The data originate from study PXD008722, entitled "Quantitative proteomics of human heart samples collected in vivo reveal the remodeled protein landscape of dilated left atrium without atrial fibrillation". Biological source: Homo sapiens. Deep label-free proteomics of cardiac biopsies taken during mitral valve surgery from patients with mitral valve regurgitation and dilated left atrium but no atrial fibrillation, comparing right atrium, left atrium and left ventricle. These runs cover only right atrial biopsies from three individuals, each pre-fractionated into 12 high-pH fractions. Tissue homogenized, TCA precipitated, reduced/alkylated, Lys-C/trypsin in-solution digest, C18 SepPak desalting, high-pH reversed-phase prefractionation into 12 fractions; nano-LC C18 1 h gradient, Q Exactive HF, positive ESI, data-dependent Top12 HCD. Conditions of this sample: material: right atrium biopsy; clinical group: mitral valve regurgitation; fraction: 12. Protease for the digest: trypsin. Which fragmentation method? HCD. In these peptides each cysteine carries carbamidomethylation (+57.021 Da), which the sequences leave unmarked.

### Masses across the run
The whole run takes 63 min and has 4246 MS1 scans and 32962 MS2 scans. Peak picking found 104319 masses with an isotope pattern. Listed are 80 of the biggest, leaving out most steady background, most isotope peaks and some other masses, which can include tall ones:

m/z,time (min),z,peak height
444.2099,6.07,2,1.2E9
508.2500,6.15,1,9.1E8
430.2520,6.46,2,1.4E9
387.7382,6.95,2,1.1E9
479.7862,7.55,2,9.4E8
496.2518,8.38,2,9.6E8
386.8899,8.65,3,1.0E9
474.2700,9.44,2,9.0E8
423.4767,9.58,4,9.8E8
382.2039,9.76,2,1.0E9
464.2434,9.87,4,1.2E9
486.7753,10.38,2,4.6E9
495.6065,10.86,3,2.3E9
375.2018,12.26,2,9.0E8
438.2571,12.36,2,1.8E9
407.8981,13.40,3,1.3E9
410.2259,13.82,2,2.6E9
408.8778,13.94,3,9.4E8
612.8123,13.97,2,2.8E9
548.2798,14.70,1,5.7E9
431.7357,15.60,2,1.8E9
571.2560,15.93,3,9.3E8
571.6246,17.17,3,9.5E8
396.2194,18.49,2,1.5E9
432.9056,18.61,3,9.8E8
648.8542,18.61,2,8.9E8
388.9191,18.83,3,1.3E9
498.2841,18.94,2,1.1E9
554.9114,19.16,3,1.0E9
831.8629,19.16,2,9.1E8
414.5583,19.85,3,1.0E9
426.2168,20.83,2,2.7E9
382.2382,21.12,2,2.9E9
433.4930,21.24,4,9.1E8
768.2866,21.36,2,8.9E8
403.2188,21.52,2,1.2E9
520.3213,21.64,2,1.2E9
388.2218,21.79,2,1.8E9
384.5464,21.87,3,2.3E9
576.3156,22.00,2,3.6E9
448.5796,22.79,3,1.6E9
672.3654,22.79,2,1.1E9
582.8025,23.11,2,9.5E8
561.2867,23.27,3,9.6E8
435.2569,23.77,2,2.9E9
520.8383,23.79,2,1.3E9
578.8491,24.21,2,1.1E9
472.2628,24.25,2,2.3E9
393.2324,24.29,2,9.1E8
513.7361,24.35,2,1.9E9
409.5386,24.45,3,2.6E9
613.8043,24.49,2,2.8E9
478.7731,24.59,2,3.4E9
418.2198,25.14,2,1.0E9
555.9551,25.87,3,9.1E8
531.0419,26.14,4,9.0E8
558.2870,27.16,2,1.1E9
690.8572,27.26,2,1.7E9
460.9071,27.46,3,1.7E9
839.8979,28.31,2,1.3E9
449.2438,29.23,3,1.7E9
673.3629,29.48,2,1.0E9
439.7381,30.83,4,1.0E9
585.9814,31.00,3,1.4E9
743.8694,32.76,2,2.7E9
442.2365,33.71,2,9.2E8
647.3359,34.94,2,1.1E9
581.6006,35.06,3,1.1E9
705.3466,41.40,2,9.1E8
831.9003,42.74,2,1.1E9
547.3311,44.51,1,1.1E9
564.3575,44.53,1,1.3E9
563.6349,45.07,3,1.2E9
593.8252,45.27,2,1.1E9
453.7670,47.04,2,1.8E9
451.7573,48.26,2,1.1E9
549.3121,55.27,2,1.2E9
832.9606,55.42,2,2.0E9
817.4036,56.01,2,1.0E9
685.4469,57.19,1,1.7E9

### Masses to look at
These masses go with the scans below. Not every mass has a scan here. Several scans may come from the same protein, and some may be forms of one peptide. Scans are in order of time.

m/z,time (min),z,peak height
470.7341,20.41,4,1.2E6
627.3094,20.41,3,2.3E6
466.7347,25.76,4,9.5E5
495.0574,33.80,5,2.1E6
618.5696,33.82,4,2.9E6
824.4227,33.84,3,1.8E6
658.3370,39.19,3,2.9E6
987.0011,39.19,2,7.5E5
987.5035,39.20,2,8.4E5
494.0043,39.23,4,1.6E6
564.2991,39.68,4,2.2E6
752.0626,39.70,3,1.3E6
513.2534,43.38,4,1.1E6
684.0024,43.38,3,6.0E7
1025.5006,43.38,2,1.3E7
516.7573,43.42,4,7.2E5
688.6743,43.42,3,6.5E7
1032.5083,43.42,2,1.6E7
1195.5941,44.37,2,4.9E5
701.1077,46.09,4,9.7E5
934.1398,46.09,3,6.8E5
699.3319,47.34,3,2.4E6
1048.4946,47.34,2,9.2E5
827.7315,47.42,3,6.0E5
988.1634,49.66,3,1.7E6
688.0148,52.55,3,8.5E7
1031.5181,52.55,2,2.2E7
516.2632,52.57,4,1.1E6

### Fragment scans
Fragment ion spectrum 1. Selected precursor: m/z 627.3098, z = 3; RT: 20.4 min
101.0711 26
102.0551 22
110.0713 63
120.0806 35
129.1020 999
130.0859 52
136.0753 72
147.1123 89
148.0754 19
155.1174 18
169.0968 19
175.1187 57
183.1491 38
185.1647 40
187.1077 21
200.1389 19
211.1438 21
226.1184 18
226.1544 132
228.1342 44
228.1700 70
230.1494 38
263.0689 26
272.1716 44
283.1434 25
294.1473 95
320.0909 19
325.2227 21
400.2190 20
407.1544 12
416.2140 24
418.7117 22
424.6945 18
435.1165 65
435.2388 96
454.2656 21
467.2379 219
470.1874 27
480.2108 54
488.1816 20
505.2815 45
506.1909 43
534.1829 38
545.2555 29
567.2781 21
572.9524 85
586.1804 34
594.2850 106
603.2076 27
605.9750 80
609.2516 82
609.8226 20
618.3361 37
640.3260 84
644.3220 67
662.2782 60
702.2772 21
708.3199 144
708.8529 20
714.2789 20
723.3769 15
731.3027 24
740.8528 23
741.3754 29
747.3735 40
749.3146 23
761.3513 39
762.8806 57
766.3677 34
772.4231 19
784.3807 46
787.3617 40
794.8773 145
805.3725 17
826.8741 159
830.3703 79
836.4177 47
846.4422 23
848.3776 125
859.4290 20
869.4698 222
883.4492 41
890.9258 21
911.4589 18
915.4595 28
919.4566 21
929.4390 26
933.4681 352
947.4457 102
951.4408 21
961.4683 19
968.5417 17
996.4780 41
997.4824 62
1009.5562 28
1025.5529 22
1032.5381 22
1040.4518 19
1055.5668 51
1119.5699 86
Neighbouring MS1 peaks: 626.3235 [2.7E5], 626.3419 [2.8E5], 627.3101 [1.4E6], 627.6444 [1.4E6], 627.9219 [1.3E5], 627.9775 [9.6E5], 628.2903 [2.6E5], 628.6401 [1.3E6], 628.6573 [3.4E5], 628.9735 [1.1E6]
Interpreted peaks: imm(E) at 102.0551, y(1)-H2O at 129.1020, y(1)-NH3 at 130.0859, y(1) at 147.1123, b(2)-NH3 at 211.1438, b(2) at 228.1700, y(2)-CH4SO at 230.1494, y(2) at 294.1473, internal GDM(+15.99) at 320.0909, internal VPK at 325.2227, b(4) at 400.2190, y(4)-CH4SO at 416.2140, y(7)^2+ at 418.7117, b(8)^2+ at 424.6945, internal GDM(+15.99)D at 435.1165, y(8)-CH4SO^2+ at 435.2388, internal PKVE at 454.2656, y(8)^2+ at 467.2379, y(4) at 480.2108, y(5)-CH4SO at 545.2555, y(16)^3+ at 594.2850, precursor-CH4SO^3+ at 605.9750, y(5) at 609.2516, y(11)^2+ at 609.8226, internal PKVEGE at 640.3260, y(6)-CH4SO at 644.3220, b(6) at 662.2782, y(6) at 708.3199, y(13)-CH4SO^2+ at 708.8529, y(13)^2+ at 740.8528, b(7) at 761.3513, y(7)-CH4SO at 772.4231, b(8)-CH4SO at 784.3807, y(15)-CH4SO^2+ at 794.8773, y(15)^2+ at 826.8741, b(8)-H2O at 830.3703, y(7) at 836.4177, b(8) at 848.3776, y(8)-CH4SO at 869.4698, b(9)-CH4SO at 883.4492, y(16)^2+ at 890.9258, y(8)-H2O at 915.4595, a(9) at 919.4566, b(9)-H2O at 929.4390, y(8) at 933.4681, b(9) at 947.4457, y(9)-CH4SO at 968.5417, y(9) at 1032.5381, y(10)-CH4SO at 1055.5668, y(10) at 1119.5699
Candidates, best first:
- VKGDM(+15.99)DVSVPKVEGEM(+15.99)K (confidence 0.99)
Source protein: Neuroblast differentiation-associated protein AHNAK (AHNAK, Q09666)

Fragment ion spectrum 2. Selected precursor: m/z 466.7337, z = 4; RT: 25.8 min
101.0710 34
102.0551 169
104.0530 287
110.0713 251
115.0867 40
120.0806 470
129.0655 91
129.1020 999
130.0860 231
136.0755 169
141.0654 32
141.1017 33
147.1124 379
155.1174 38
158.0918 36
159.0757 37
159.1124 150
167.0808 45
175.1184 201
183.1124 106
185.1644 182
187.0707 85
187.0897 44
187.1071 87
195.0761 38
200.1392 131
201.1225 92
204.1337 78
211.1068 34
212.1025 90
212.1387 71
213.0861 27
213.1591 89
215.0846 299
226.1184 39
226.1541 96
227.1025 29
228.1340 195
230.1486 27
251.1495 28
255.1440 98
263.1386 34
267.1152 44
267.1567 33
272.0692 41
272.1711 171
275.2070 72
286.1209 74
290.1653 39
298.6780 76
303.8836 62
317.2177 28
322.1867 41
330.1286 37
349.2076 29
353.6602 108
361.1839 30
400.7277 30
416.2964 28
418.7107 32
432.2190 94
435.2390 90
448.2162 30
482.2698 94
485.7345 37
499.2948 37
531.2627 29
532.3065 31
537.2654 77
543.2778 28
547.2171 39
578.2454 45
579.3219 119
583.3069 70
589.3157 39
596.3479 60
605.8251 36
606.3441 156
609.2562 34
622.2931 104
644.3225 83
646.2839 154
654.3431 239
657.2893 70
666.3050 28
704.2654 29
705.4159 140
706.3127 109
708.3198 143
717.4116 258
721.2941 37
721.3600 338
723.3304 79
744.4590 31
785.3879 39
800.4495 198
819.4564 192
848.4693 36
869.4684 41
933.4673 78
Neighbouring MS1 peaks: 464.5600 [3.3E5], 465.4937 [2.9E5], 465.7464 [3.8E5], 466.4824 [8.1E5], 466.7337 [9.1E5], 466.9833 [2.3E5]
Relative to scan 1, this peptide measures about 16.00 Da lighter. Recurring here: scan 1's y(1), y(5), y(6), y(7)^2+ and y(8). Moved by the same mass: that scan's b(6) to 646.2839.
Interpreted peaks: imm(E) at 102.0551, imm(M) at 104.0530, y(1)-H2O at 129.1020, y(1)-NH3 at 130.0860, y(1) at 147.1124, y(2)-CH4SO at 230.1486, y(7)^2+ at 418.7107, b(5) at 531.2627, y(5) at 609.2562, y(6)-CH4SO at 644.3225, b(6) at 646.2839, y(6) at 708.3198, y(8)-CH4SO at 869.4684, y(8) at 933.4673
Candidates, best first:
- VKGDMDVSVPKVEGEM(+15.99)K (confidence 0.99)
Source protein: Neuroblast differentiation-associated protein AHNAK (AHNAK, Q09666)

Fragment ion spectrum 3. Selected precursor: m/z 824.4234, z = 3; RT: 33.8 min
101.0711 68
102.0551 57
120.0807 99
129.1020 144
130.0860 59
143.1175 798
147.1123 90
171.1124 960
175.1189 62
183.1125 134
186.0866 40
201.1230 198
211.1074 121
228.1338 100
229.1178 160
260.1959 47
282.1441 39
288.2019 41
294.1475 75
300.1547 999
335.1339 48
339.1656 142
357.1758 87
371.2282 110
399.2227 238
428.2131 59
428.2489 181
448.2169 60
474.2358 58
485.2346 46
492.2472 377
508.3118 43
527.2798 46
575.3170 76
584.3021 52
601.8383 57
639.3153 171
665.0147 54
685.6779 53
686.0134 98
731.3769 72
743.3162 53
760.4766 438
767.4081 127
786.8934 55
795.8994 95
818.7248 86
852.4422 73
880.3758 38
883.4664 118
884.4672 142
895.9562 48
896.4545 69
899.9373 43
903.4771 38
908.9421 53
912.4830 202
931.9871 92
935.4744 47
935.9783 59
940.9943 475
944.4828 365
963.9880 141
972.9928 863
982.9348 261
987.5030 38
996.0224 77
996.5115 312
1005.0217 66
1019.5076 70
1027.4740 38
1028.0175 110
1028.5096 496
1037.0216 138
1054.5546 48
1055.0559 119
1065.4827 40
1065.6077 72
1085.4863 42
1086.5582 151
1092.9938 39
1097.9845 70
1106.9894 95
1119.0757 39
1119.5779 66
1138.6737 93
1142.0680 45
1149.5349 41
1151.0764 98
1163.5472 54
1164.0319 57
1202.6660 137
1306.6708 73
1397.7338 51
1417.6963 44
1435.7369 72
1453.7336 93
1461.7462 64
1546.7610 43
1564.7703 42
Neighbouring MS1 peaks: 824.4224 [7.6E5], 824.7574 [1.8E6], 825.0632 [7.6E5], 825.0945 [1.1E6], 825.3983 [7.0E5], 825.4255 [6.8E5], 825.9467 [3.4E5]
Interpreted peaks: imm(Q) at 101.0711, imm(E) at 102.0551, imm(F) at 120.0807, y(1)-H2O at 129.1020, y(1)-NH3 at 130.0860, a(2) at 143.1175, y(1) at 147.1123, b(2) at 171.1124, internal SL-H2O at 183.1125, internal QG at 186.0866, internal SL at 201.1230, internal VE-H2O at 211.1074, internal VQ at 228.1338, internal VE at 229.1178, b(3)-H2O at 282.1441, y(2) at 294.1475, b(3) at 300.1547, internal EVQ-H2O at 339.1656, internal EVQ at 357.1758, a(4) at 371.2282, b(4) at 399.2227, y(4)-CH4SO at 428.2489, y(4)-H2O at 474.2358, y(4) at 492.2472, b(5) at 527.2798, y(5)-CH4SO at 575.3170, b(6) at 584.3021, y(10)^2+ at 601.8383, y(5) at 639.3153, y(13)^2+ at 731.3769, y(6) at 767.4081, y(14)-H2O^2+ at 786.8934, y(14)^2+ at 795.8994, y(15)^2+ at 852.4422, y(16)^2+ at 895.9562, y(16)^2+ 13C at 896.4545, y(17)-CH4SO^2+ at 912.4830, y(17)-H2O^2+ at 935.4744, y(17)-H2O^2+ 13C at 935.9783, y(18)-CH4SO^2+ at 940.9943, y(17)^2+ at 944.4828, y(18)-H2O^2+ at 963.9880, y(18)^2+ at 972.9928, y(19)-CH4SO^2+ at 1005.0217, y(19)-H2O^2+ at 1028.0175, y(19)-NH3^2+ at 1028.5096, y(19)^2+ at 1037.0216, y(20)-CH4SO^2+ at 1054.5546, y(20)-CH4SO^2+ 13C at 1055.0559, y(9) at 1065.6077, y(20)^2+ at 1086.5582, y(21)-CH4SO^2+ at 1119.0757, y(21)-CH4SO^2+ 13C at 1119.5779, y(10)-CH4SO at 1138.6737, y(21)-H2O^2+ at 1142.0680, y(21)^2+ at 1151.0764, y(10) at 1202.6660, y(13) at 1461.7462
Candidates, best first:
- AVEVQGPSLESGDHGKIKFPTM(+15.99)K (confidence 0.99)
Source protein: Neuroblast differentiation-associated protein AHNAK (AHNAK, Q09666)

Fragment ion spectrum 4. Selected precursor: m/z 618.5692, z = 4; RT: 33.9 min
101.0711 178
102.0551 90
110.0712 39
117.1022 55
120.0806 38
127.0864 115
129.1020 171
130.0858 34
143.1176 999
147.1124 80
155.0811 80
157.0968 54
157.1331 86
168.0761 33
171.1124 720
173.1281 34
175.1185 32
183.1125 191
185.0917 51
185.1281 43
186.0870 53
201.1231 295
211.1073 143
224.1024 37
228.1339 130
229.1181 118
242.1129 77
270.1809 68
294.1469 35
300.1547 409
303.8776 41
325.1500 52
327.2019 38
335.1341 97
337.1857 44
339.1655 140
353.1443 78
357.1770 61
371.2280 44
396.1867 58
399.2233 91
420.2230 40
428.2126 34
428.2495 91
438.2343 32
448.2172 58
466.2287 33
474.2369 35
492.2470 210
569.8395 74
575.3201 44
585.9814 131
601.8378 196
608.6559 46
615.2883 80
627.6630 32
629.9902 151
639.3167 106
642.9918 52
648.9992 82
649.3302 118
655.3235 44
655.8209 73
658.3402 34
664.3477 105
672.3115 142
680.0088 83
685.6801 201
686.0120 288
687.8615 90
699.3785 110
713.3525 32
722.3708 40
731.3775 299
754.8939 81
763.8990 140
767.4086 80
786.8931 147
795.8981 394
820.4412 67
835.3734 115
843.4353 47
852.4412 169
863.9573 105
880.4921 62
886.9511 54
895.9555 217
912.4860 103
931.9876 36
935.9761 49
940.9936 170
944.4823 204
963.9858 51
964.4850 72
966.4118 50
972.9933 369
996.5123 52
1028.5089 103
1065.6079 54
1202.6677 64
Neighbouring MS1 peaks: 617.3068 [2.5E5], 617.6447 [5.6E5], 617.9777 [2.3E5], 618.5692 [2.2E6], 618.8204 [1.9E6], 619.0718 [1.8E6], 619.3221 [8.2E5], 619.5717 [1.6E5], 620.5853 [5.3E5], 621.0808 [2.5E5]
Same neutral mass as scan 3, at another charge and at about the same time. Shared peaks include that scan's y(10), y(10)^2+, y(13)^2+, y(14)^2+, y(15)^2+, y(16)^2+, y(17)^2+ and y(18)^2+.
Interpreted peaks: imm(Q) at 101.0711, imm(E) at 102.0551, imm(H) at 110.0712, imm(F) at 120.0806, internal GP-CO at 127.0864, y(1)-H2O at 129.1020, y(1)-NH3 at 130.0858, a(2) at 143.1176, y(1) at 147.1124, internal GP at 155.0811, internal PS-CO at 157.0968, b(2) at 171.1124, internal SL-CO at 173.1281, internal SL-H2O at 183.1125, internal PS at 185.0917, internal QG at 186.0870, internal SL at 201.1231, internal VE-H2O at 211.1073, internal GPS-H2O at 224.1024, internal VQ at 228.1339, internal VE at 229.1181, internal GPS at 242.1129, y(2) at 294.1469, b(3) at 300.1547, internal EVQ-H2O at 339.1655, internal EVQ at 357.1770, a(4) at 371.2280, b(4) at 399.2233, y(4)-CH4SO at 428.2495, y(4)-H2O at 474.2369, y(4) at 492.2470, y(10)-CH4SO^2+ at 569.8395, y(5)-CH4SO at 575.3201, y(10)^2+ at 601.8378, y(17)^3+ at 629.9902, y(5) at 639.3167, y(18)^3+ at 648.9992, y(18)^3+ 13C at 649.3302, y(12)^2+ at 687.8615, y(13)-CH4SO^2+ at 699.3785, y(13)-H2O^2+ at 722.3708, y(13)^2+ at 731.3775, y(14)-CH4SO^2+ at 763.8990, y(6) at 767.4086, y(14)-H2O^2+ at 786.8931, y(14)^2+ at 795.8981, y(15)-CH4SO^2+ at 820.4412, y(15)-H2O^2+ at 843.4353, y(15)^2+ at 852.4412, y(16)-CH4SO^2+ at 863.9573, y(7) at 880.4921, y(16)-H2O^2+ at 886.9511, y(16)^2+ at 895.9555, y(17)-CH4SO^2+ at 912.4860, y(17)-NH3^2+ at 935.9761, y(18)-CH4SO^2+ at 940.9936, y(17)^2+ at 944.4823, y(18)-H2O^2+ at 963.9858, y(18)-NH3^2+ at 964.4850, y(18)^2+ at 972.9933, y(19)-NH3^2+ at 1028.5089, y(9) at 1065.6079, y(10) at 1202.6677
Candidates, best first:
- AVEVQGPSLESGDHGKIKFPTM(+15.99)K (confidence 0.99)
Source protein: Neuroblast differentiation-associated protein AHNAK (AHNAK, Q09666)

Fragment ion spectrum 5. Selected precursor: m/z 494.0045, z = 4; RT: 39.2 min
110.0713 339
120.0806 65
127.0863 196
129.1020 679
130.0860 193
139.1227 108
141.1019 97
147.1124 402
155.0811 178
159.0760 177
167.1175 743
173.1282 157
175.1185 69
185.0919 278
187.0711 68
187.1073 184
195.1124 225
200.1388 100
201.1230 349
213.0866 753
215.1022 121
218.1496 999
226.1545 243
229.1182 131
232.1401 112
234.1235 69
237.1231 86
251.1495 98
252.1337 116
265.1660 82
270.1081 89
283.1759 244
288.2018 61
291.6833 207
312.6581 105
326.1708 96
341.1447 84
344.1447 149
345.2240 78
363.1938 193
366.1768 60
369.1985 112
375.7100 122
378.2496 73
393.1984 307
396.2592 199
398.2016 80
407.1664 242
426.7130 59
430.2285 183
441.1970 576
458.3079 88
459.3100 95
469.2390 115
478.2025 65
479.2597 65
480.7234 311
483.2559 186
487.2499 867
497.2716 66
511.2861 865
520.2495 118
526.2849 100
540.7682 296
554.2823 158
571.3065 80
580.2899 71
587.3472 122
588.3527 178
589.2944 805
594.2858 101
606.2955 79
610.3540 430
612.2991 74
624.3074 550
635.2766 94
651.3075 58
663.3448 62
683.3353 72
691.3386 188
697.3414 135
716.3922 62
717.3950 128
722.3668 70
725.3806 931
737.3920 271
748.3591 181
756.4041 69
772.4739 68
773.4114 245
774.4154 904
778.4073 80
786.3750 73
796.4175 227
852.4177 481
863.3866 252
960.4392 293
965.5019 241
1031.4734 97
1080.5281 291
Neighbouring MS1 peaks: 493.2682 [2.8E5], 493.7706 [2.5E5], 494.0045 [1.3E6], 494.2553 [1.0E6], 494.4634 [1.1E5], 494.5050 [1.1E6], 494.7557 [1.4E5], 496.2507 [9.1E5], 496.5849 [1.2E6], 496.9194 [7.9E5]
Interpreted peaks: imm(H) at 110.0713, a(2) at 127.0863, y(1)-H2O at 129.1020, y(1)-NH3 at 130.0860, y(1) at 147.1124, b(2) at 155.0811, internal DA-CO at 159.0760, internal PD-CO at 185.0919, internal DA at 187.0711, internal DV-CO at 187.1073, y(2)-H2O at 200.1388, y(2)-NH3 at 201.1230, internal PD at 213.0866, internal DV at 215.1022, y(2) at 218.1496, internal PK at 226.1545, internal ID at 229.1182, internal IH at 251.1495, b(3)-H2O at 265.1660, internal GPD at 270.1081, b(3) at 283.1759, y(6)^2+ at 312.6581, internal PDI at 326.1708, internal GPDA at 341.1447, internal DID at 344.1447, b(7)^2+ at 363.1938, internal DIH at 366.1768, y(7)^2+ at 369.1985, b(4)-H2O at 378.2496, y(11)^3+ at 393.1984, b(4) at 396.2592, internal HGPD at 407.1664, y(8)^2+ at 426.7130, y(4) at 430.2285, internal PDID at 441.1970, y(5)-H2O at 469.2390, internal IDIH at 479.2597, y(9)^2+ at 483.2559, y(5) at 487.2499, b(5) at 511.2861, y(10)^2+ at 540.7682, internal PDIDI at 554.2823, y(11)-H2O^2+ at 580.2899, y(11)^2+ at 589.2944, y(6)-H2O at 606.2955, b(6) at 610.3540, y(6) at 624.3074, internal PDIDIH at 691.3386, b(7) at 725.3806, y(7) at 737.3920, b(8)-H2O at 778.4073, b(8) at 796.4175, y(8) at 852.4177, y(9) at 965.5019, y(10) at 1080.5281
Candidates, best first:
- GPKIDVDAPDIDIHGPDAK (confidence 0.99)
Source protein: Neuroblast differentiation-associated protein AHNAK (AHNAK, Q09666)

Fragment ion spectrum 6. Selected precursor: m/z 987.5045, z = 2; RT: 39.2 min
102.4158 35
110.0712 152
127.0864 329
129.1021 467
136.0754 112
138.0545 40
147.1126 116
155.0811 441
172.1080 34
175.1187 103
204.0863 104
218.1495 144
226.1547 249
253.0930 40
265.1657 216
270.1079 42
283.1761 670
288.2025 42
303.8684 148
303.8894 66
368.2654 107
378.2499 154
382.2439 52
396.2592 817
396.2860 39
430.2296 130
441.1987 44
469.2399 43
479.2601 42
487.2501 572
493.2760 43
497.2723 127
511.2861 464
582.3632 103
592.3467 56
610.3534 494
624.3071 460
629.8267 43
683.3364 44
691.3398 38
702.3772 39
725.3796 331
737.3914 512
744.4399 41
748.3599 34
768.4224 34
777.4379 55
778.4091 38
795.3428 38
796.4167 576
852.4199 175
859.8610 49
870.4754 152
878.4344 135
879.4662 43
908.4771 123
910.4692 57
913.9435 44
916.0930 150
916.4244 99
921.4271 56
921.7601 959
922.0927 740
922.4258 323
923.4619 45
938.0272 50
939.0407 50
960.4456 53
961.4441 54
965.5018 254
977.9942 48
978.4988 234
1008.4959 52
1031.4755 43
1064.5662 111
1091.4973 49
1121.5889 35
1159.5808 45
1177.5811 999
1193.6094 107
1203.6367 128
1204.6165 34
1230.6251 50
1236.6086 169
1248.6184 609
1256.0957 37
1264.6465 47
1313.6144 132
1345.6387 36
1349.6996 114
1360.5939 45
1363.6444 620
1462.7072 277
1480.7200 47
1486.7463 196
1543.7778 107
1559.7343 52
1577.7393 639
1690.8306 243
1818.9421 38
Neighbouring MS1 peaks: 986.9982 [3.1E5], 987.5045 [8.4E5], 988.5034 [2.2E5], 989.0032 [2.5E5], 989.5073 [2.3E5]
Interpreted peaks: imm(H) at 110.0712, a(2) at 127.0864, y(1)-H2O at 129.1021, y(1) at 147.1126, b(2) at 155.0811, y(2) at 218.1495, internal PK at 226.1547, b(3)-H2O at 265.1657, internal GPD at 270.1079, b(3) at 283.1761, a(4) at 368.2654, b(4)-H2O at 378.2499, b(4) at 396.2592, y(4) at 430.2296, internal PDID at 441.1987, y(5)-H2O at 469.2399, internal IDIH at 479.2601, y(5) at 487.2501, b(5)-H2O at 493.2760, b(5) at 511.2861, a(6) at 582.3632, b(6)-H2O at 592.3467, b(6) at 610.3534, y(6) at 624.3071, internal PDIDIH at 691.3398, b(7) at 725.3796, y(7) at 737.3914, a(8) at 768.4224, b(8)-H2O at 778.4091, b(8) at 796.4167, y(8) at 852.4199, b(17)^2+ at 878.4344, b(18)^2+ at 913.9435, y(9) at 965.5018, precursor-H2O^2+ at 977.9942, precursor-H2O^2+ 13C at 978.4988, b(10) at 1008.4959, b(11) at 1121.5889, y(11)-H2O at 1159.5808, y(11) at 1177.5811, b(12) at 1236.6086, y(12) at 1248.6184, y(13)-H2O at 1345.6387, b(13) at 1349.6996, y(13) at 1363.6444, y(14) at 1462.7072, b(14) at 1486.7463, b(15) at 1543.7778, y(15)-H2O at 1559.7343, y(15) at 1577.7393, y(16) at 1690.8306
Candidates, best first:
- GPKIDVDAPDIDIHGPDAK with an M+1 precursor (confidence 0.99)
Source protein: Neuroblast differentiation-associated protein AHNAK (AHNAK, Q09666)

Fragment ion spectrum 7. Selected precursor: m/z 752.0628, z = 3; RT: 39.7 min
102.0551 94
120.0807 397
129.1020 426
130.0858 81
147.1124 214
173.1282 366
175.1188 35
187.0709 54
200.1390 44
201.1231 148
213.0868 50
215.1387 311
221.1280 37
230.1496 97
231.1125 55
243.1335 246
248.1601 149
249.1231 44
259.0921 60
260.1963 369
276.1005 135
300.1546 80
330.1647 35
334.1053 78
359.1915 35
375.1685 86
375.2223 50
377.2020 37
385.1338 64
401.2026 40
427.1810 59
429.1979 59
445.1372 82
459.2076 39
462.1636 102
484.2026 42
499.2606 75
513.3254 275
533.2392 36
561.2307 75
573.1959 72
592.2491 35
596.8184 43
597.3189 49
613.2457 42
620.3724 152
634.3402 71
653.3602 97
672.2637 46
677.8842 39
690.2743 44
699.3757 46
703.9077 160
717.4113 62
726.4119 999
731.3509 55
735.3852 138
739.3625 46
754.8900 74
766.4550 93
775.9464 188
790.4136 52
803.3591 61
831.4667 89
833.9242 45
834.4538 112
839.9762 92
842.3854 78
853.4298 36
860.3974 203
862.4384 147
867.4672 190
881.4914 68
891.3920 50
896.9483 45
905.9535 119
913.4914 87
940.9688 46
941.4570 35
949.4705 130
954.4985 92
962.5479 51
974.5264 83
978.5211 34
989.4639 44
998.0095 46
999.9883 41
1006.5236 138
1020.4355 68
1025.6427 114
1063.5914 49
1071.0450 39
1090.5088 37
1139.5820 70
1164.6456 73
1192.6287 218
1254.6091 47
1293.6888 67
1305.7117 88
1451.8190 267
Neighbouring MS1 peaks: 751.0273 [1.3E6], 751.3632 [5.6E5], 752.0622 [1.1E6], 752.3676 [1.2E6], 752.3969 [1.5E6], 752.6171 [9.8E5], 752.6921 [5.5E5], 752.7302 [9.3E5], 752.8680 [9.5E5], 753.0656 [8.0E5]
Interpreted peaks: imm(E) at 102.0551, y(1)-H2O at 129.1020, y(1)-NH3 at 130.0858, y(1) at 147.1124, a(2) at 215.1387, b(2) at 243.1335, y(2) at 260.1963, b(3) at 300.1546, internal GEM(+15.99) at 334.1053, internal M(+15.99)QV at 375.1685, y(3) at 375.2223, a(4) at 401.2026, internal PDVD at 427.1810, b(4) at 429.1979, internal GEM(+15.99)Q at 462.1636, y(9)^2+ at 513.3254, y(11)^2+ at 620.3724, y(12)^2+ at 677.8842, y(13)-H2O^2+ at 717.4113, y(13)^2+ at 726.4119, b(7)-CH4SO at 739.3625, y(14)^2+ at 775.9464, b(7) at 803.3591, y(15)-NH3^2+ at 831.4667, y(15)^2+ at 839.9762, y(16)-CH4SO^2+ at 881.4914, y(16)^2+ at 913.4914, y(18)-CH4SO^2+ at 974.5264, y(18)^2+ at 1006.5236, y(9) at 1025.6427, y(19)^2+ at 1071.0450, y(13) at 1451.8190
Candidates, best first:
- IEGEM(+15.99)QVPDVDIRGPKVDIK (confidence 0.99)
Source protein: Neuroblast differentiation-associated protein AHNAK (AHNAK, Q09666)

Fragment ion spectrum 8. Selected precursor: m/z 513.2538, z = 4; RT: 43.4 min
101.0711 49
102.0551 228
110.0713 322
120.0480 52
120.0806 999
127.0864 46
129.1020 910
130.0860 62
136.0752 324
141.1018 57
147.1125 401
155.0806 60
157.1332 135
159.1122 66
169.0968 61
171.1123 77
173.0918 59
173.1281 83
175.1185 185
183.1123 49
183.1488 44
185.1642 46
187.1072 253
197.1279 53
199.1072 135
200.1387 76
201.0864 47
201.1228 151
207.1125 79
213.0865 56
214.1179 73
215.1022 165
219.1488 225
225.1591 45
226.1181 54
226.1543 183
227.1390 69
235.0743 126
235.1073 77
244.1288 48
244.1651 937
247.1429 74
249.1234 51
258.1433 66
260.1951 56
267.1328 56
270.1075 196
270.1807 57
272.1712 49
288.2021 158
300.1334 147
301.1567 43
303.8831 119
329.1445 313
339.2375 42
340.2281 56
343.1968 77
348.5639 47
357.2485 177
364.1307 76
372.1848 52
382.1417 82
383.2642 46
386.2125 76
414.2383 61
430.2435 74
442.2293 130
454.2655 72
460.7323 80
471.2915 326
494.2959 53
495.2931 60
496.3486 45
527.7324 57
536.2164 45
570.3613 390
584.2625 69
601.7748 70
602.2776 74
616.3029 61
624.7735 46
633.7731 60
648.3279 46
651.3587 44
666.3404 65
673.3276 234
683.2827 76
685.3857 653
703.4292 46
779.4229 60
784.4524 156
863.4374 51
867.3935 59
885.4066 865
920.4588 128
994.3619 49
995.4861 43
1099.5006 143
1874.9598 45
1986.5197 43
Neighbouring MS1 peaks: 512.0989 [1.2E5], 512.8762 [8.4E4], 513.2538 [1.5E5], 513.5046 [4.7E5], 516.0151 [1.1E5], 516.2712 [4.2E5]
Interpreted peaks: imm(E) at 102.0551, imm(F) at 120.0806, y(1)-H2O at 129.1020, y(1)-NH3 at 130.0860, y(1) at 147.1125, a(2) at 207.1125, y(2)-H2O at 226.1543, y(2)-NH3 at 227.1390, b(2) at 235.1073, y(2) at 244.1651, internal GPD at 270.1075, internal DVN at 329.1445, y(3)-H2O at 339.2375, y(6)^2+ at 343.1968, y(3) at 357.2485, b(3)-H2O at 364.1307, internal KGEG at 372.1848, b(3) at 382.1417, internal PGFK at 430.2435, internal DVNL at 442.2293, y(4)-NH3 at 454.2655, y(4) at 471.2915, b(10)^2+ at 527.7324, b(5) at 536.2164, y(5) at 570.3613, internal PGFKGE at 616.3029, b(12)-H2O^2+ at 624.7735, b(12)^2+ at 633.7731, b(6) at 683.2827, y(6) at 685.3857, y(7) at 784.4524
Candidates, best first:
- FSM(+15.99)PGFKGEGPDVDVNLPK (confidence 0.99)
Source protein: Neuroblast differentiation-associated protein AHNAK (AHNAK, Q09666)

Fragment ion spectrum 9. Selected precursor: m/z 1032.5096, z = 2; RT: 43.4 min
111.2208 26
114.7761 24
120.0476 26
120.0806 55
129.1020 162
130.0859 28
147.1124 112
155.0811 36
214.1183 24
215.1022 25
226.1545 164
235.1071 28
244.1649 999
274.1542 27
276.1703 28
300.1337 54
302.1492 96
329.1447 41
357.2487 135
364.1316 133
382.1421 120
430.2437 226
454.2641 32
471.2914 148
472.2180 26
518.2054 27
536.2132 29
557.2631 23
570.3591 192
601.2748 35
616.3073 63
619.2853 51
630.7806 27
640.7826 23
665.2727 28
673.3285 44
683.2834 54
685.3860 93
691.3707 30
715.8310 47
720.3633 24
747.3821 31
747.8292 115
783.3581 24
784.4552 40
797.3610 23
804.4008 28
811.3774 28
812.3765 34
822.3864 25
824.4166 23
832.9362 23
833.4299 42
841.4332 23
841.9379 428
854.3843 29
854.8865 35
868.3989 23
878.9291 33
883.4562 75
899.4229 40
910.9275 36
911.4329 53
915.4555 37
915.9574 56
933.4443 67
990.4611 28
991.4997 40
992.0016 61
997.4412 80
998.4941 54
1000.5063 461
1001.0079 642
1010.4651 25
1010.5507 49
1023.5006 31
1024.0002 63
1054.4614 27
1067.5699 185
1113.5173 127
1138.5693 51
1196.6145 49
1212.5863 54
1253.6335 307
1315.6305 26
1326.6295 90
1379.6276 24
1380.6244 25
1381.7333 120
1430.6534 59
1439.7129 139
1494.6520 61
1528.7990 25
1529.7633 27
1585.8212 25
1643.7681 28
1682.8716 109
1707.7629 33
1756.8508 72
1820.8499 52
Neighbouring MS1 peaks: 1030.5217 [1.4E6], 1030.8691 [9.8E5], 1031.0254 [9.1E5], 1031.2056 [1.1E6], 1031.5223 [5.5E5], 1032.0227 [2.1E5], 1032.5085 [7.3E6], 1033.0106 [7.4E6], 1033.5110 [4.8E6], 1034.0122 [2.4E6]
Interpreted peaks: imm(F) at 120.0806, y(1)-H2O at 129.1020, y(1)-NH3 at 130.0859, y(1) at 147.1124, internal PG at 155.0811, internal VN at 214.1183, internal VD at 215.1022, y(2)-H2O at 226.1545, b(2) at 235.1071, y(2) at 244.1649, internal FK at 276.1703, internal PGF at 302.1492, internal DVN at 329.1447, y(3) at 357.2487, b(3)-H2O at 364.1316, b(3) at 382.1421, internal PGFK at 430.2437, y(4)-NH3 at 454.2641, y(4) at 471.2914, b(5)-CH4SO at 472.2180, b(5)-H2O at 518.2054, b(5) at 536.2132, y(5) at 570.3591, internal PGFKGE at 616.3073, b(6)-CH4SO at 619.2853, b(12)^2+ at 640.7826, b(6)-H2O at 665.2727, b(6) at 683.2834, y(6) at 685.3860, y(13)^2+ at 691.3707, b(7)-CH4SO at 747.3821, b(14)^2+ at 747.8292, y(7) at 784.4552, b(15)^2+ at 797.3610, b(8)-CH4SO at 804.4008, b(7) at 811.3774, y(16)-H2O^2+ at 832.9362, y(16)-NH3^2+ at 833.4299, y(16)^2+ at 841.9379, b(16)^2+ at 854.3843, b(16)^2+ 13C at 854.8865, b(8) at 868.3989, y(17)-CH4SO^2+ at 883.4562, b(17)^2+ at 910.9275, b(17)^2+ 13C at 911.4329, y(17)^2+ at 915.4555, y(17)^2+ 13C at 915.9574, b(9)-CH4SO at 933.4443, b(10)-CH4SO at 990.4611, b(9) at 997.4412, precursor-CH4SO^2+ at 1000.5063, precursor-CH4SO^2+ 13C at 1001.0079, y(9) at 1010.5507, precursor-H2O^2+ at 1023.5006, precursor-NH3^2+ at 1024.0002, b(10) at 1054.4614, y(10) at 1067.5699, y(11) at 1196.6145, y(12) at 1253.6335, b(13)-CH4SO at 1315.6305, b(13) at 1379.6276, b(13) 13C at 1380.6244, y(13) at 1381.7333, b(14)-CH4SO at 1430.6534, b(14) at 1494.6520, y(14) at 1528.7990, y(15) at 1585.8212, b(16)-CH4SO at 1643.7681, y(16) at 1682.8716, b(16) at 1707.7629, b(17)-CH4SO at 1756.8508, b(17) at 1820.8499
Candidates, best first:
- FSM(+15.99)PGFKGEGPEVDVNLPK (confidence 0.99)
Source protein: Neuroblast differentiation-associated protein AHNAK (AHNAK, Q09666)

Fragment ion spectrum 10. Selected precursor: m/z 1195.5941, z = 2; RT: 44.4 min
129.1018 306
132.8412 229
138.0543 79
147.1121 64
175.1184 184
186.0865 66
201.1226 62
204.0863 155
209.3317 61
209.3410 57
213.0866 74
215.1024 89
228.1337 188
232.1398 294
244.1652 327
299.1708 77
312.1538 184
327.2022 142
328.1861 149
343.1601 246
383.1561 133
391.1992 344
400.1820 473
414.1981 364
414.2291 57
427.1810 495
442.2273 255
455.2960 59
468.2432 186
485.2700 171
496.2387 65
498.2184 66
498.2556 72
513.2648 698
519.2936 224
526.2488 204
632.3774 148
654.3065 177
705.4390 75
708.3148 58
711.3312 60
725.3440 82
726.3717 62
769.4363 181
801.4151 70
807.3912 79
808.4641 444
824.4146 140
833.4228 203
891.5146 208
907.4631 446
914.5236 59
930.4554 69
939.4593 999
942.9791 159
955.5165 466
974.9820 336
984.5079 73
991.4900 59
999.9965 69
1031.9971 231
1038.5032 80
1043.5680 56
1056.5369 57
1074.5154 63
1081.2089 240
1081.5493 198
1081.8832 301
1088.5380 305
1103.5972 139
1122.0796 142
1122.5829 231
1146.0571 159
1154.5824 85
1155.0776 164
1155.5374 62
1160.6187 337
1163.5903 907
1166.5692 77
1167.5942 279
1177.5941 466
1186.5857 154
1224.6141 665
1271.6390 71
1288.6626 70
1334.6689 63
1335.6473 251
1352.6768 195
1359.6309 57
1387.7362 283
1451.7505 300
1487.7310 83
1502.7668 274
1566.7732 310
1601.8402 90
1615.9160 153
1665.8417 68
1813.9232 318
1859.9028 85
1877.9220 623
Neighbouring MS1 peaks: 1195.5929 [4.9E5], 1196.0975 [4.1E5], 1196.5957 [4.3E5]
Interpreted peaks: y(1)-H2O at 129.1018, y(1) at 147.1121, internal NA at 186.0865, internal PD at 213.0866, b(2) at 215.1024, internal IN at 228.1337, y(2) at 244.1652, internal INA at 299.1708, internal PDV at 312.1538, y(3)-CH4SO at 327.2022, b(3) at 328.1861, internal DIN at 343.1601, y(3) at 391.1992, internal DVQG at 400.1820, internal DINA at 414.1981, internal PDVD at 427.1810, b(4) at 442.2273, y(4)-CH4SO at 455.2960, a(5) at 485.2700, b(5)-NH3 at 496.2387, b(5) at 513.2648, y(4) at 519.2936, internal PDVDV at 526.2488, y(5) at 632.3774, internal PDVDVQ at 654.3065, y(6)-CH4SO at 705.4390, b(7)-NH3 at 708.3148, b(7) at 725.3440, y(12)^2+ at 726.3717, y(6) at 769.4363, b(8)-NH3 at 807.3912, b(8) at 824.4146, y(14)^2+ at 833.4228, y(7)-CH4SO at 891.5146, y(16)-H2O^2+ at 930.4554, y(17)-CH4SO^2+ at 942.9791, y(7) at 955.5165, y(17)^2+ at 974.9820, b(18)-H2O^2+ at 991.4900, y(18)-CH4SO^2+ at 999.9965, y(18)^2+ at 1031.9971, b(10) at 1038.5032, y(19)^2+ at 1088.5380, y(9)-CH4SO at 1103.5972, y(20)^2+ at 1146.0571, y(10)-CH4SO at 1160.6187, precursor-CH4SO^2+ at 1163.5903, b(11) at 1166.5692, y(9) at 1167.5942, precursor-H2O^2+ at 1186.5857, y(10) at 1224.6141, y(11)-H2O at 1334.6689, y(11)-NH3 at 1335.6473, y(11) at 1352.6768, y(12)-CH4SO at 1387.7362, y(12) at 1451.7505, y(13)-CH4SO at 1502.7668, y(13) at 1566.7732, y(14)-CH4SO at 1601.8402, y(14) at 1665.8417, y(16)-CH4SO at 1813.9232, y(16)-H2O at 1859.9028, y(16) at 1877.9220
Candidates, best first:
- VDINAPDVDVQGPDWHLKM(+15.99)PK (confidence 0.99)
Source protein: Neuroblast differentiation-associated protein AHNAK (AHNAK, Q09666)

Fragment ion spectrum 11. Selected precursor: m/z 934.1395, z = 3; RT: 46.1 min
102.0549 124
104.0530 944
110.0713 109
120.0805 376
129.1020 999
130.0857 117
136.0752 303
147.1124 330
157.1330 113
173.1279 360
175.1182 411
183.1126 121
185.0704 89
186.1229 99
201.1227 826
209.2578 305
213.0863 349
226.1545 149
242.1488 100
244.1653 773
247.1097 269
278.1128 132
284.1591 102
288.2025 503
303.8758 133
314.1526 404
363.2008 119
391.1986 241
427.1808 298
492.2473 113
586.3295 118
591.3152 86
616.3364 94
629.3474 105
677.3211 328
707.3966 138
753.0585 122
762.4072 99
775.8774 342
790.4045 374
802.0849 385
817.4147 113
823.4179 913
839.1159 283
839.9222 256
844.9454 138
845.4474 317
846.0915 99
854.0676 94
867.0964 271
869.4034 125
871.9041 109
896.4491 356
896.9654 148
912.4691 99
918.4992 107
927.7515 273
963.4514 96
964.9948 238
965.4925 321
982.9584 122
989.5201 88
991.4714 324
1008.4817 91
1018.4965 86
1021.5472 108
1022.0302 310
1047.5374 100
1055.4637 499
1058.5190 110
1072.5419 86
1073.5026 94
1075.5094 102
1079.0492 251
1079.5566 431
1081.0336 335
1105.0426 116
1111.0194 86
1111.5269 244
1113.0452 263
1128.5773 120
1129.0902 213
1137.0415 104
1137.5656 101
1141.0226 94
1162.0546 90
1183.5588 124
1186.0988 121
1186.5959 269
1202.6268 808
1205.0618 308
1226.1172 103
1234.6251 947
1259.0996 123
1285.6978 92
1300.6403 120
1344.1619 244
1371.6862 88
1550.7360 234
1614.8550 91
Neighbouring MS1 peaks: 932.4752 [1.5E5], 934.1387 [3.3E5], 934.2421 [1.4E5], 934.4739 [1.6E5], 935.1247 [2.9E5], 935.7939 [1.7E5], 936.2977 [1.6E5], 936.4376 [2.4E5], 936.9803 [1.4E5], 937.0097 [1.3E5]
Interpreted peaks: imm(E) at 102.0549, imm(M) at 104.0530, imm(H) at 110.0713, y(1)-H2O at 129.1020, y(1)-NH3 at 130.0857, imm(Y) at 136.0752, y(1) at 147.1124, a(2) at 173.1279, b(2)-H2O at 183.1126, b(2) at 201.1227, y(2)-H2O at 226.1545, y(2) at 244.1653, b(3)-H2O at 314.1526, y(3) at 391.1986, internal PDVD at 427.1808, y(4) at 492.2473, y(5) at 591.3152, internal PDVDLH at 677.3211, y(14)^2+ at 775.8774, y(22)^3+ at 823.4179, y(15)^2+ at 839.9222, y(23)^3+ at 867.0964, y(7) at 869.4034, precursor-CH4SO^3+ at 912.4691, y(17)^2+ at 964.9948, y(17)^2+ 13C at 965.4925, y(9)-CH4SO at 991.4714, b(9) at 1008.4817, y(18)^2+ at 1021.5472, b(19)^2+ at 1047.5374, y(9) at 1055.4637, y(19)^2+ at 1079.0492, y(19)^2+ 13C at 1079.5566, b(20)^2+ at 1105.0426, y(20)^2+ at 1128.5773, y(10) at 1183.5588, y(21)^2+ at 1186.0988, y(21)^2+ 13C at 1186.5959, y(22)-CH4SO^2+ at 1202.6268, y(22)-NH3^2+ at 1226.1172, y(22)^2+ at 1234.6251, y(14) at 1550.7360
Candidates, best first:
- ISMPDVDLHLKGPNVKGEYDVTM(+15.99)PK with an M+1 precursor (confidence 0.99)
Source protein: Neuroblast differentiation-associated protein AHNAK (AHNAK, Q09666)

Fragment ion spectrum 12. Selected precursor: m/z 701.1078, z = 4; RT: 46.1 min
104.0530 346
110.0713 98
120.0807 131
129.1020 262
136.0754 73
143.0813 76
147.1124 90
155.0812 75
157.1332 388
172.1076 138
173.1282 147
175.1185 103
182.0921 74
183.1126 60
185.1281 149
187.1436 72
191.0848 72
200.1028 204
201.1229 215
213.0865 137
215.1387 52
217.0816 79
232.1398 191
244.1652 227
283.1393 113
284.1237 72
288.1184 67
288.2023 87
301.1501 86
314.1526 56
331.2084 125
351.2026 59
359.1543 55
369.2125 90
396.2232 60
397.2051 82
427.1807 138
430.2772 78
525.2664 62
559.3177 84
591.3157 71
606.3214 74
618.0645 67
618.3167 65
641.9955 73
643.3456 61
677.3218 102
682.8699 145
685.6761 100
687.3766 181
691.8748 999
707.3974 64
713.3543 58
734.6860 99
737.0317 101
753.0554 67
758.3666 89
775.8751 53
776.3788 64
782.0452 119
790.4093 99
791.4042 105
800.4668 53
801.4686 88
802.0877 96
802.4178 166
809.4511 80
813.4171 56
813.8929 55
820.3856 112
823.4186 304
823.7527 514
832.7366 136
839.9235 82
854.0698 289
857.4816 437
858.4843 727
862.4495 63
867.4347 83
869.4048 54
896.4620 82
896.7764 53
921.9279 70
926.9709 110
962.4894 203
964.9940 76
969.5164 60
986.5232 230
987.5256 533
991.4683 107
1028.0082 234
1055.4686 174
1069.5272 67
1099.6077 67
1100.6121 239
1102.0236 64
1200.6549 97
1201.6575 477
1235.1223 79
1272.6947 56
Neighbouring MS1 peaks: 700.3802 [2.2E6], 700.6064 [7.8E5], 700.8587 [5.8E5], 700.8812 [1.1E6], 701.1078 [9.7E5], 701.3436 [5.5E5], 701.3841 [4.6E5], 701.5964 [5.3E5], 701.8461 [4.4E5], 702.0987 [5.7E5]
Interpreted peaks: imm(M) at 104.0530, imm(H) at 110.0713, y(1)-H2O at 129.1020, imm(Y) at 136.0754, y(1) at 147.1124, a(2) at 173.1282, b(2)-H2O at 183.1126, b(2) at 201.1229, y(2) at 244.1652, b(3)-H2O at 314.1526, y(5) at 591.3157, b(20)^3+ at 737.0317, y(14)^2+ at 775.8751, y(14)^2+ 13C at 776.3788, y(22)^3+ at 823.4186, y(22)^3+ 13C at 823.7527, y(15)^2+ at 839.9235, y(7) at 869.4048, y(16)^2+ at 896.4620, y(17)^2+ at 964.9940, y(9)-CH4SO at 991.4683, y(9) at 1055.4686
Candidates, best first:
- ISMPDVDLHLKGPNVKGEYDVTM(+15.99)PK with an M+2 precursor (confidence 0.90)
Source protein: Neuroblast differentiation-associated protein AHNAK (AHNAK, Q09666)

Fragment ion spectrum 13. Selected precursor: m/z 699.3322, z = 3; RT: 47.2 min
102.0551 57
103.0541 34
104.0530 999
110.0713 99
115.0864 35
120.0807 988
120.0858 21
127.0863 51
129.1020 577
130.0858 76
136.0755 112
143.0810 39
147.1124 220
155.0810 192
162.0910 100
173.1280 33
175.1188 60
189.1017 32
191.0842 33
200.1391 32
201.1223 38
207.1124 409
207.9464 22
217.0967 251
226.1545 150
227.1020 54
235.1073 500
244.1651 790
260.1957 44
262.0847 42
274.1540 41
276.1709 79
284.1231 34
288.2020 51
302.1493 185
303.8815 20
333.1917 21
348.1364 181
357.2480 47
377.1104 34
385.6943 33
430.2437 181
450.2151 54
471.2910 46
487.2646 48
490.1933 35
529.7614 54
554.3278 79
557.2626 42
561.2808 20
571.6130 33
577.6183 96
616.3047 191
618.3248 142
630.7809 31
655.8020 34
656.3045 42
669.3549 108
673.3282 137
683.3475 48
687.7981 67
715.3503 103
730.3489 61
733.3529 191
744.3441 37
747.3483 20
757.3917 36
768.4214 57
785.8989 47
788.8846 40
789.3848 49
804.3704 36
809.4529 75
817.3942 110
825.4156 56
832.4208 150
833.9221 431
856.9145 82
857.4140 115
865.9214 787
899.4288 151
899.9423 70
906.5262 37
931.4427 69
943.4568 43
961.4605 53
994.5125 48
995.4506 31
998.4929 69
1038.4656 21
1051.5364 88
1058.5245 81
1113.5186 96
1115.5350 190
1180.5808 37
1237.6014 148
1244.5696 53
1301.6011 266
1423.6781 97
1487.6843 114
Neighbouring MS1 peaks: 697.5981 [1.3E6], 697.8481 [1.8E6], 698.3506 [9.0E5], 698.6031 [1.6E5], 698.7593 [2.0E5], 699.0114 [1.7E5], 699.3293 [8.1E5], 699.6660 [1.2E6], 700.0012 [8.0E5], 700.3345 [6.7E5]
Interpreted peaks: imm(E) at 102.0551, imm(M) at 104.0530, imm(F) at 120.0807, internal PG-CO at 127.0863, y(1)-H2O at 129.1020, y(1)-NH3 at 130.0858, y(1) at 147.1124, internal PG at 155.0810, a(2) at 207.1124, b(2)-H2O at 217.0967, y(2)-H2O at 226.1545, internal PE at 227.1020, b(2) at 235.1073, y(2) at 244.1651, internal M(+15.99)N at 262.0847, internal FK at 276.1709, internal EGP at 284.1231, internal PGF at 302.1493, internal GFK at 333.1917, b(3)-H2O at 348.1364, y(3) at 357.2480, internal DM(+15.99)N at 377.1104, internal PGFK at 430.2437, y(4) at 471.2910, internal PGFKG at 487.2646, internal DM(+15.99)NL at 490.1933, y(9)^2+ at 529.7614, y(5)-CH4SO at 554.3278, y(16)^3+ at 577.6183, internal PGFKGE at 616.3047, y(5) at 618.3248, y(6)-CH4SO at 669.3549, y(13)-CH4SO^2+ at 683.3475, y(13)^2+ at 715.3503, y(6) at 733.3529, y(7)-CH4SO at 768.4214, y(14)^2+ at 788.8846, y(14)^2+ 13C at 789.3848, y(15)^2+ at 817.3942, y(7) at 832.4208, y(16)-CH4SO^2+ at 833.9221, y(16)-H2O^2+ at 856.9145, y(16)-NH3^2+ at 857.4140, y(16)^2+ at 865.9214, y(17)^2+ at 931.4427, y(8)-H2O at 943.4568, y(8) at 961.4605, y(9)-CH4SO at 994.5125, b(10) at 1038.4656, y(10)-CH4SO at 1051.5364, y(9) at 1058.5245, y(10) at 1115.5350, y(11)-CH4SO at 1180.5808, y(12)-CH4SO at 1237.6014, y(11) at 1244.5696, y(12) at 1301.6011
Candidates, best first:
- FSMPGFKGEGPEVDM(+15.99)NLPK (confidence 0.99)
Source protein: Neuroblast differentiation-associated protein AHNAK (AHNAK, Q09666)

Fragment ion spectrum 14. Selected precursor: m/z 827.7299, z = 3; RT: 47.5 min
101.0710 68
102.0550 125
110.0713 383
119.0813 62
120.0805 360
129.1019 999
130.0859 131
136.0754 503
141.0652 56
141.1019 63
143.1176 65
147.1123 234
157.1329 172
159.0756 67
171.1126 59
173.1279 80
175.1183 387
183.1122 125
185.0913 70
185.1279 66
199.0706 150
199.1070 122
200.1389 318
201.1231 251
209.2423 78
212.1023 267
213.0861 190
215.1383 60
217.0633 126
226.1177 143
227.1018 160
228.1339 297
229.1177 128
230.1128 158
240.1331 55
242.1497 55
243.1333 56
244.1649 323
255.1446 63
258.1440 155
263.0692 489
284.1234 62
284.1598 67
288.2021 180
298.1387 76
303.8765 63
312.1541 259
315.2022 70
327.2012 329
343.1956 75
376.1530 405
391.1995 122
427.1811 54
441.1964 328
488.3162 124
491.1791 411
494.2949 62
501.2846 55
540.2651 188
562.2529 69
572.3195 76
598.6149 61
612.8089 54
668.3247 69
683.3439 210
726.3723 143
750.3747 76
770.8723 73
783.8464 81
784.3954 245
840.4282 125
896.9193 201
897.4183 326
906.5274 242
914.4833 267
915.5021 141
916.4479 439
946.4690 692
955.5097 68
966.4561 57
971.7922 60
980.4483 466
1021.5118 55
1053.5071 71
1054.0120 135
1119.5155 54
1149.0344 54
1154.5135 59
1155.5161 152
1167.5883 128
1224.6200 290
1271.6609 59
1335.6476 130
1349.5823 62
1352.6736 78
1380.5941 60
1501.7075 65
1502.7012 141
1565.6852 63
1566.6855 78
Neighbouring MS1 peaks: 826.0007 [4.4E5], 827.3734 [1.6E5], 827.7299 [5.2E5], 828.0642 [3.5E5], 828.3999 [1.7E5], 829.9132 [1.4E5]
Interpreted peaks: imm(Q) at 101.0710, imm(E) at 102.0550, imm(H) at 110.0713, y(1)-H2O at 129.1019, y(1)-NH3 at 130.0859, y(1) at 147.1123, b(2)-CH4SO at 199.0706, y(2) at 244.1649, b(2) at 263.0692, b(3)-CH4SO at 312.1541, y(3)-CH4SO at 327.2012, b(3) at 376.1530, y(3) at 391.1995, b(4)-CH4SO at 427.1811, internal PDVE at 441.1964, b(4) at 491.1791, y(4)-H2O at 501.2846, internal PDVEV at 540.2651, y(10)^2+ at 612.8089, y(11)-NH3^2+ at 668.3247, y(12)^2+ at 726.3723, y(14)^2+ at 840.4282, y(16)^2+ at 946.4690, y(7) at 955.5097, y(18)-CH4SO^2+ at 1021.5118, y(18)^2+ at 1053.5071, y(18)^2+ 13C at 1054.0120, b(19)^2+ at 1119.5155, y(9) at 1167.5883, y(10) at 1224.6200, y(11)-NH3 at 1335.6476, y(11) at 1352.6736
Candidates, best first:
- M(+15.99)DIDVPDVEVQGPDWHLKM(+15.99)PK (confidence 0.99)
Source protein: Neuroblast differentiation-associated protein AHNAK (AHNAK, Q09666)

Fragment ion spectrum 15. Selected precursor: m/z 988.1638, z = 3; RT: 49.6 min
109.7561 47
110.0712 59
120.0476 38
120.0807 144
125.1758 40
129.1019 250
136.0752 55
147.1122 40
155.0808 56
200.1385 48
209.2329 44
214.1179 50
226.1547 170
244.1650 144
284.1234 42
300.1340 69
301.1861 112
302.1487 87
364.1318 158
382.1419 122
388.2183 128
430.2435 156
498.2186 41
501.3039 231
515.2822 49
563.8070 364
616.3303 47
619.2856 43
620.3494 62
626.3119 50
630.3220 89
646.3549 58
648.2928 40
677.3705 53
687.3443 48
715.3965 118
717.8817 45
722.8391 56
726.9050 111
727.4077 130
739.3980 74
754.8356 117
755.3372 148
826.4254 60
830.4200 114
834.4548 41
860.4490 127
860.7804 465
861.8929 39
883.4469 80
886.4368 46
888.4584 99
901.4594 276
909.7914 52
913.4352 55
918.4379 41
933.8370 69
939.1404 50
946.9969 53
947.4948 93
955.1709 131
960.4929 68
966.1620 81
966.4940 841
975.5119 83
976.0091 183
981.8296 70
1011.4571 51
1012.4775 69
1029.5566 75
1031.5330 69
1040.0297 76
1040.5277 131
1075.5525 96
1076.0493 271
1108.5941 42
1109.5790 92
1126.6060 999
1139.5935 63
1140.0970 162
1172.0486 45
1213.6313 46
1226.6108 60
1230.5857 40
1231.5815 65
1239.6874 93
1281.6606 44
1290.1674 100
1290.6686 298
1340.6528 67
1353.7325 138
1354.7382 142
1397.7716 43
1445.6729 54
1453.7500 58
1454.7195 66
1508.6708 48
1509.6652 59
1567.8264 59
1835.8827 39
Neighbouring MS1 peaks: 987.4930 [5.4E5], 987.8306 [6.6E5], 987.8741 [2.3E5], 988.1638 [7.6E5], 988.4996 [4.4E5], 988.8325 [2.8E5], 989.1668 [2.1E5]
Interpreted peaks: imm(F) at 120.0807, y(1)-H2O at 129.1019, y(1) at 147.1122, internal PG at 155.0808, internal KA at 200.1385, internal VN at 214.1179, y(2)-H2O at 226.1547, y(2) at 244.1650, internal EGP at 284.1234, y(3) at 301.1861, internal PGF at 302.1487, b(3)-H2O at 364.1318, b(3) at 382.1419, y(4) at 388.2183, internal PGFK at 430.2435, y(5) at 501.3039, y(10)^2+ at 515.2822, y(11)^2+ at 563.8070, y(6) at 616.3303, b(6)-CH4SO at 619.2856, y(12)^2+ at 620.3494, internal PKADVD at 626.3119, internal PGFKAE at 630.3220, y(13)^2+ at 677.3705, y(7) at 715.3965, y(14)^2+ at 726.9050, y(14)^2+ 13C at 727.4077, b(14)^2+ at 754.8356, b(14)^2+ 13C at 755.3372, y(8) at 830.4200, y(25)^3+ at 860.4490, y(25)^3+ 13C at 860.7804, y(9)-H2O at 883.4469, y(9) at 901.4594, y(18)^2+ at 946.9969, y(18)^2+ 13C at 947.4948, precursor-CH4SO^3+ at 966.1620, precursor-CH4SO^3+ 13C at 966.4940, y(19)^2+ at 975.5119, y(19)^2+ 13C at 976.0091, b(9) at 1011.4571, y(10) at 1029.5566, y(20)^2+ at 1040.0297, y(20)^2+ 13C at 1040.5277, y(21)^2+ at 1075.5525, y(21)^2+ 13C at 1076.0493, y(11)-H2O at 1108.5941, y(11)-NH3 at 1109.5790, y(11) at 1126.6060, y(22)^2+ at 1139.5935, y(22)^2+ 13C at 1140.0970, b(23)^2+ at 1230.5857, y(12) at 1239.6874, y(25)-NH3^2+ at 1281.6606, y(25)^2+ at 1290.1674, y(25)^2+ 13C at 1290.6686, y(13) at 1353.7325, y(13) 13C at 1354.7382, b(14) at 1508.6708, b(14) 13C at 1509.6652, y(15) at 1567.8264
Candidates, best first:
- FSM(+15.99)PGFKAEGPEVDVNLPKADVDISGPK with an M+2 precursor (confidence 0.99)
Source protein: Neuroblast differentiation-associated protein AHNAK (AHNAK, Q09666)

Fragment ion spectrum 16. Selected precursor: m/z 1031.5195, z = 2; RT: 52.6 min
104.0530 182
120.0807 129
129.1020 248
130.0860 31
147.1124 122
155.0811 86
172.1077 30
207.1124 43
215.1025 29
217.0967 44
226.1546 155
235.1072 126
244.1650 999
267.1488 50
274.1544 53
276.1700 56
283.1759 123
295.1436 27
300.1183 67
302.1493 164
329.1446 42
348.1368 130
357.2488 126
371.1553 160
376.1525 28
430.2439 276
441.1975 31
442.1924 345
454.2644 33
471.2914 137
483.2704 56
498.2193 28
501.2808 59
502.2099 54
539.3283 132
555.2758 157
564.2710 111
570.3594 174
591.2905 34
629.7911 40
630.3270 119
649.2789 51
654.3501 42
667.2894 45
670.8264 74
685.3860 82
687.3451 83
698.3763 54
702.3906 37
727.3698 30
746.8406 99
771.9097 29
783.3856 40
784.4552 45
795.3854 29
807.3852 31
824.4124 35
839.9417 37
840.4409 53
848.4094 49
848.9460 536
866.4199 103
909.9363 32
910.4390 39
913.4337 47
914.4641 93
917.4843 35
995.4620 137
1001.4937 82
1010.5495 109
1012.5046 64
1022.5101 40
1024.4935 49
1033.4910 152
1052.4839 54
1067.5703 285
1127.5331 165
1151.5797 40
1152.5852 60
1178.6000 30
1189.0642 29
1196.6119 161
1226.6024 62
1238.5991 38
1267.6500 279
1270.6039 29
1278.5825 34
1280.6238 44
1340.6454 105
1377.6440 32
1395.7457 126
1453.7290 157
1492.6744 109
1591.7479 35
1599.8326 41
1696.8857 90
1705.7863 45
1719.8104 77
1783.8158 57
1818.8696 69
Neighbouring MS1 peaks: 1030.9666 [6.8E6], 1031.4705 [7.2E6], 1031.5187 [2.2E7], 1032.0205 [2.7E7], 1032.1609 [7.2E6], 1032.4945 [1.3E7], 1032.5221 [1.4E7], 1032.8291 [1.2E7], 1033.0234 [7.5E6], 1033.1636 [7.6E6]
Interpreted peaks: imm(M) at 104.0530, imm(F) at 120.0807, y(1)-H2O at 129.1020, y(1)-NH3 at 130.0860, y(1) at 147.1124, internal PG at 155.0811, a(2) at 207.1124, internal VD at 215.1025, b(2)-H2O at 217.0967, y(2)-H2O at 226.1546, b(2) at 235.1072, y(2) at 244.1650, internal FK at 276.1700, internal PGF at 302.1493, internal DVN at 329.1446, b(3)-H2O at 348.1368, y(3) at 357.2488, internal PGFK at 430.2439, internal PEVD at 441.1975, y(4)-NH3 at 454.2644, y(4) at 471.2914, internal PGFKA at 501.2808, b(5)-H2O at 502.2099, y(5) at 570.3594, internal PGFKAE at 630.3270, b(6)-H2O at 649.2789, b(6) at 667.2894, y(6) at 685.3860, y(13)^2+ at 698.3763, b(14)^2+ at 746.8406, y(14)^2+ at 771.9097, y(7) at 784.4552, b(7) at 795.3854, y(16)-H2O^2+ at 839.9417, y(16)-NH3^2+ at 840.4409, b(8)-H2O at 848.4094, y(16)^2+ at 848.9460, b(8) at 866.4199, b(17)^2+ at 909.9363, b(17)^2+ 13C at 910.4390, y(17)^2+ at 914.4641, b(9) at 995.4620, y(9) at 1010.5495, precursor-H2O^2+ at 1022.5101, a(10) at 1024.4935, b(10) at 1052.4839, y(10) at 1067.5703, y(11)-H2O at 1178.6000, y(11) at 1196.6119, y(12) at 1267.6500, b(12) at 1278.5825, b(13) at 1377.6440, y(13) at 1395.7457, b(14) at 1492.6744, b(15) at 1591.7479, y(15) at 1599.8326, y(16) at 1696.8857, b(16) at 1705.7863, b(17) at 1818.8696
Candidates, best first:
- FSMPGFKAEGPEVDVNLPK (confidence 0.99)
Source protein: Neuroblast differentiation-associated protein AHNAK (AHNAK, Q09666)

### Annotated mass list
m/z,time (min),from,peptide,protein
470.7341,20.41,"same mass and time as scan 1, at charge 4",VKGDM(+15.99)DVSVPKVEGEM(+15.99)K,AHNAK
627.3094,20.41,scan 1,VKGDM(+15.99)DVSVPKVEGEM(+15.99)K,AHNAK
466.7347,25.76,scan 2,VKGDMDVSVPKVEGEM(+15.99)K,AHNAK
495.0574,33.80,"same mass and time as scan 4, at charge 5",AVEVQGPSLESGDHGKIKFPTM(+15.99)K,AHNAK
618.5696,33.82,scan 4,AVEVQGPSLESGDHGKIKFPTM(+15.99)K,AHNAK
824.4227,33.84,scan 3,AVEVQGPSLESGDHGKIKFPTM(+15.99)K,AHNAK
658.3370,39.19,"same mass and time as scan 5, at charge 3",GPKIDVDAPDIDIHGPDAK,AHNAK
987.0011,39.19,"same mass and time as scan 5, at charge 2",GPKIDVDAPDIDIHGPDAK,AHNAK
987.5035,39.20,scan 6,GPKIDVDAPDIDIHGPDAK with an M+1 precursor,AHNAK
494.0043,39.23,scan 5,GPKIDVDAPDIDIHGPDAK,AHNAK
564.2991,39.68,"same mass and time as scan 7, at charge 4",IEGEM(+15.99)QVPDVDIRGPKVDIK,AHNAK
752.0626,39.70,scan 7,IEGEM(+15.99)QVPDVDIRGPKVDIK,AHNAK
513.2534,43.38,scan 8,FSM(+15.99)PGFKGEGPDVDVNLPK,AHNAK
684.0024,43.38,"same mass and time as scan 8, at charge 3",FSM(+15.99)PGFKGEGPDVDVNLPK,AHNAK
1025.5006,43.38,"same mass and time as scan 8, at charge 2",FSM(+15.99)PGFKGEGPDVDVNLPK,AHNAK
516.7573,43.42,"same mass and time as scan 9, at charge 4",FSM(+15.99)PGFKGEGPEVDVNLPK,AHNAK
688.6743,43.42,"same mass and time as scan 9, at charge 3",FSM(+15.99)PGFKGEGPEVDVNLPK,AHNAK
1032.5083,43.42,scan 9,FSM(+15.99)PGFKGEGPEVDVNLPK,AHNAK
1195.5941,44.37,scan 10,VDINAPDVDVQGPDWHLKM(+15.99)PK,AHNAK
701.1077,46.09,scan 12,ISMPDVDLHLKGPNVKGEYDVTM(+15.99)PK with an M+2 precursor,AHNAK
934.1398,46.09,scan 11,ISMPDVDLHLKGPNVKGEYDVTM(+15.99)PK with an M+1 precursor,AHNAK
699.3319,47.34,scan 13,FSMPGFKGEGPEVDM(+15.99)NLPK,AHNAK
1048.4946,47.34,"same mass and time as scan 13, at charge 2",FSMPGFKGEGPEVDM(+15.99)NLPK,AHNAK
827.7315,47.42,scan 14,M(+15.99)DIDVPDVEVQGPDWHLKM(+15.99)PK,AHNAK
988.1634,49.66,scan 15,FSM(+15.99)PGFKAEGPEVDVNLPKADVDISGPK with an M+2 precursor,AHNAK
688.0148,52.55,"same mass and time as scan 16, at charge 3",FSMPGFKAEGPEVDVNLPK,AHNAK
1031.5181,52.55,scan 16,FSMPGFKAEGPEVDVNLPK,AHNAK
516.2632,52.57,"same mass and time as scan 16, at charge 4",FSMPGFKAEGPEVDVNLPK,AHNAK

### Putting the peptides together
- Scans 1, 2, 3, 4, 5, 6, 7, 8, 9, 10, 11, 12, 13, 14, 15 and 16: 12 peptides of Neuroblast differentiation-associated protein AHNAK (AHNAK, Q09666). These scans cover residues 288-310, 818-842, 859-879, 885-912, 1092-1111, 1518-1536, 1667-1683, 2251-2269, 3030-3048, 3132-3152 and 3257-3275 of its 5890 residues.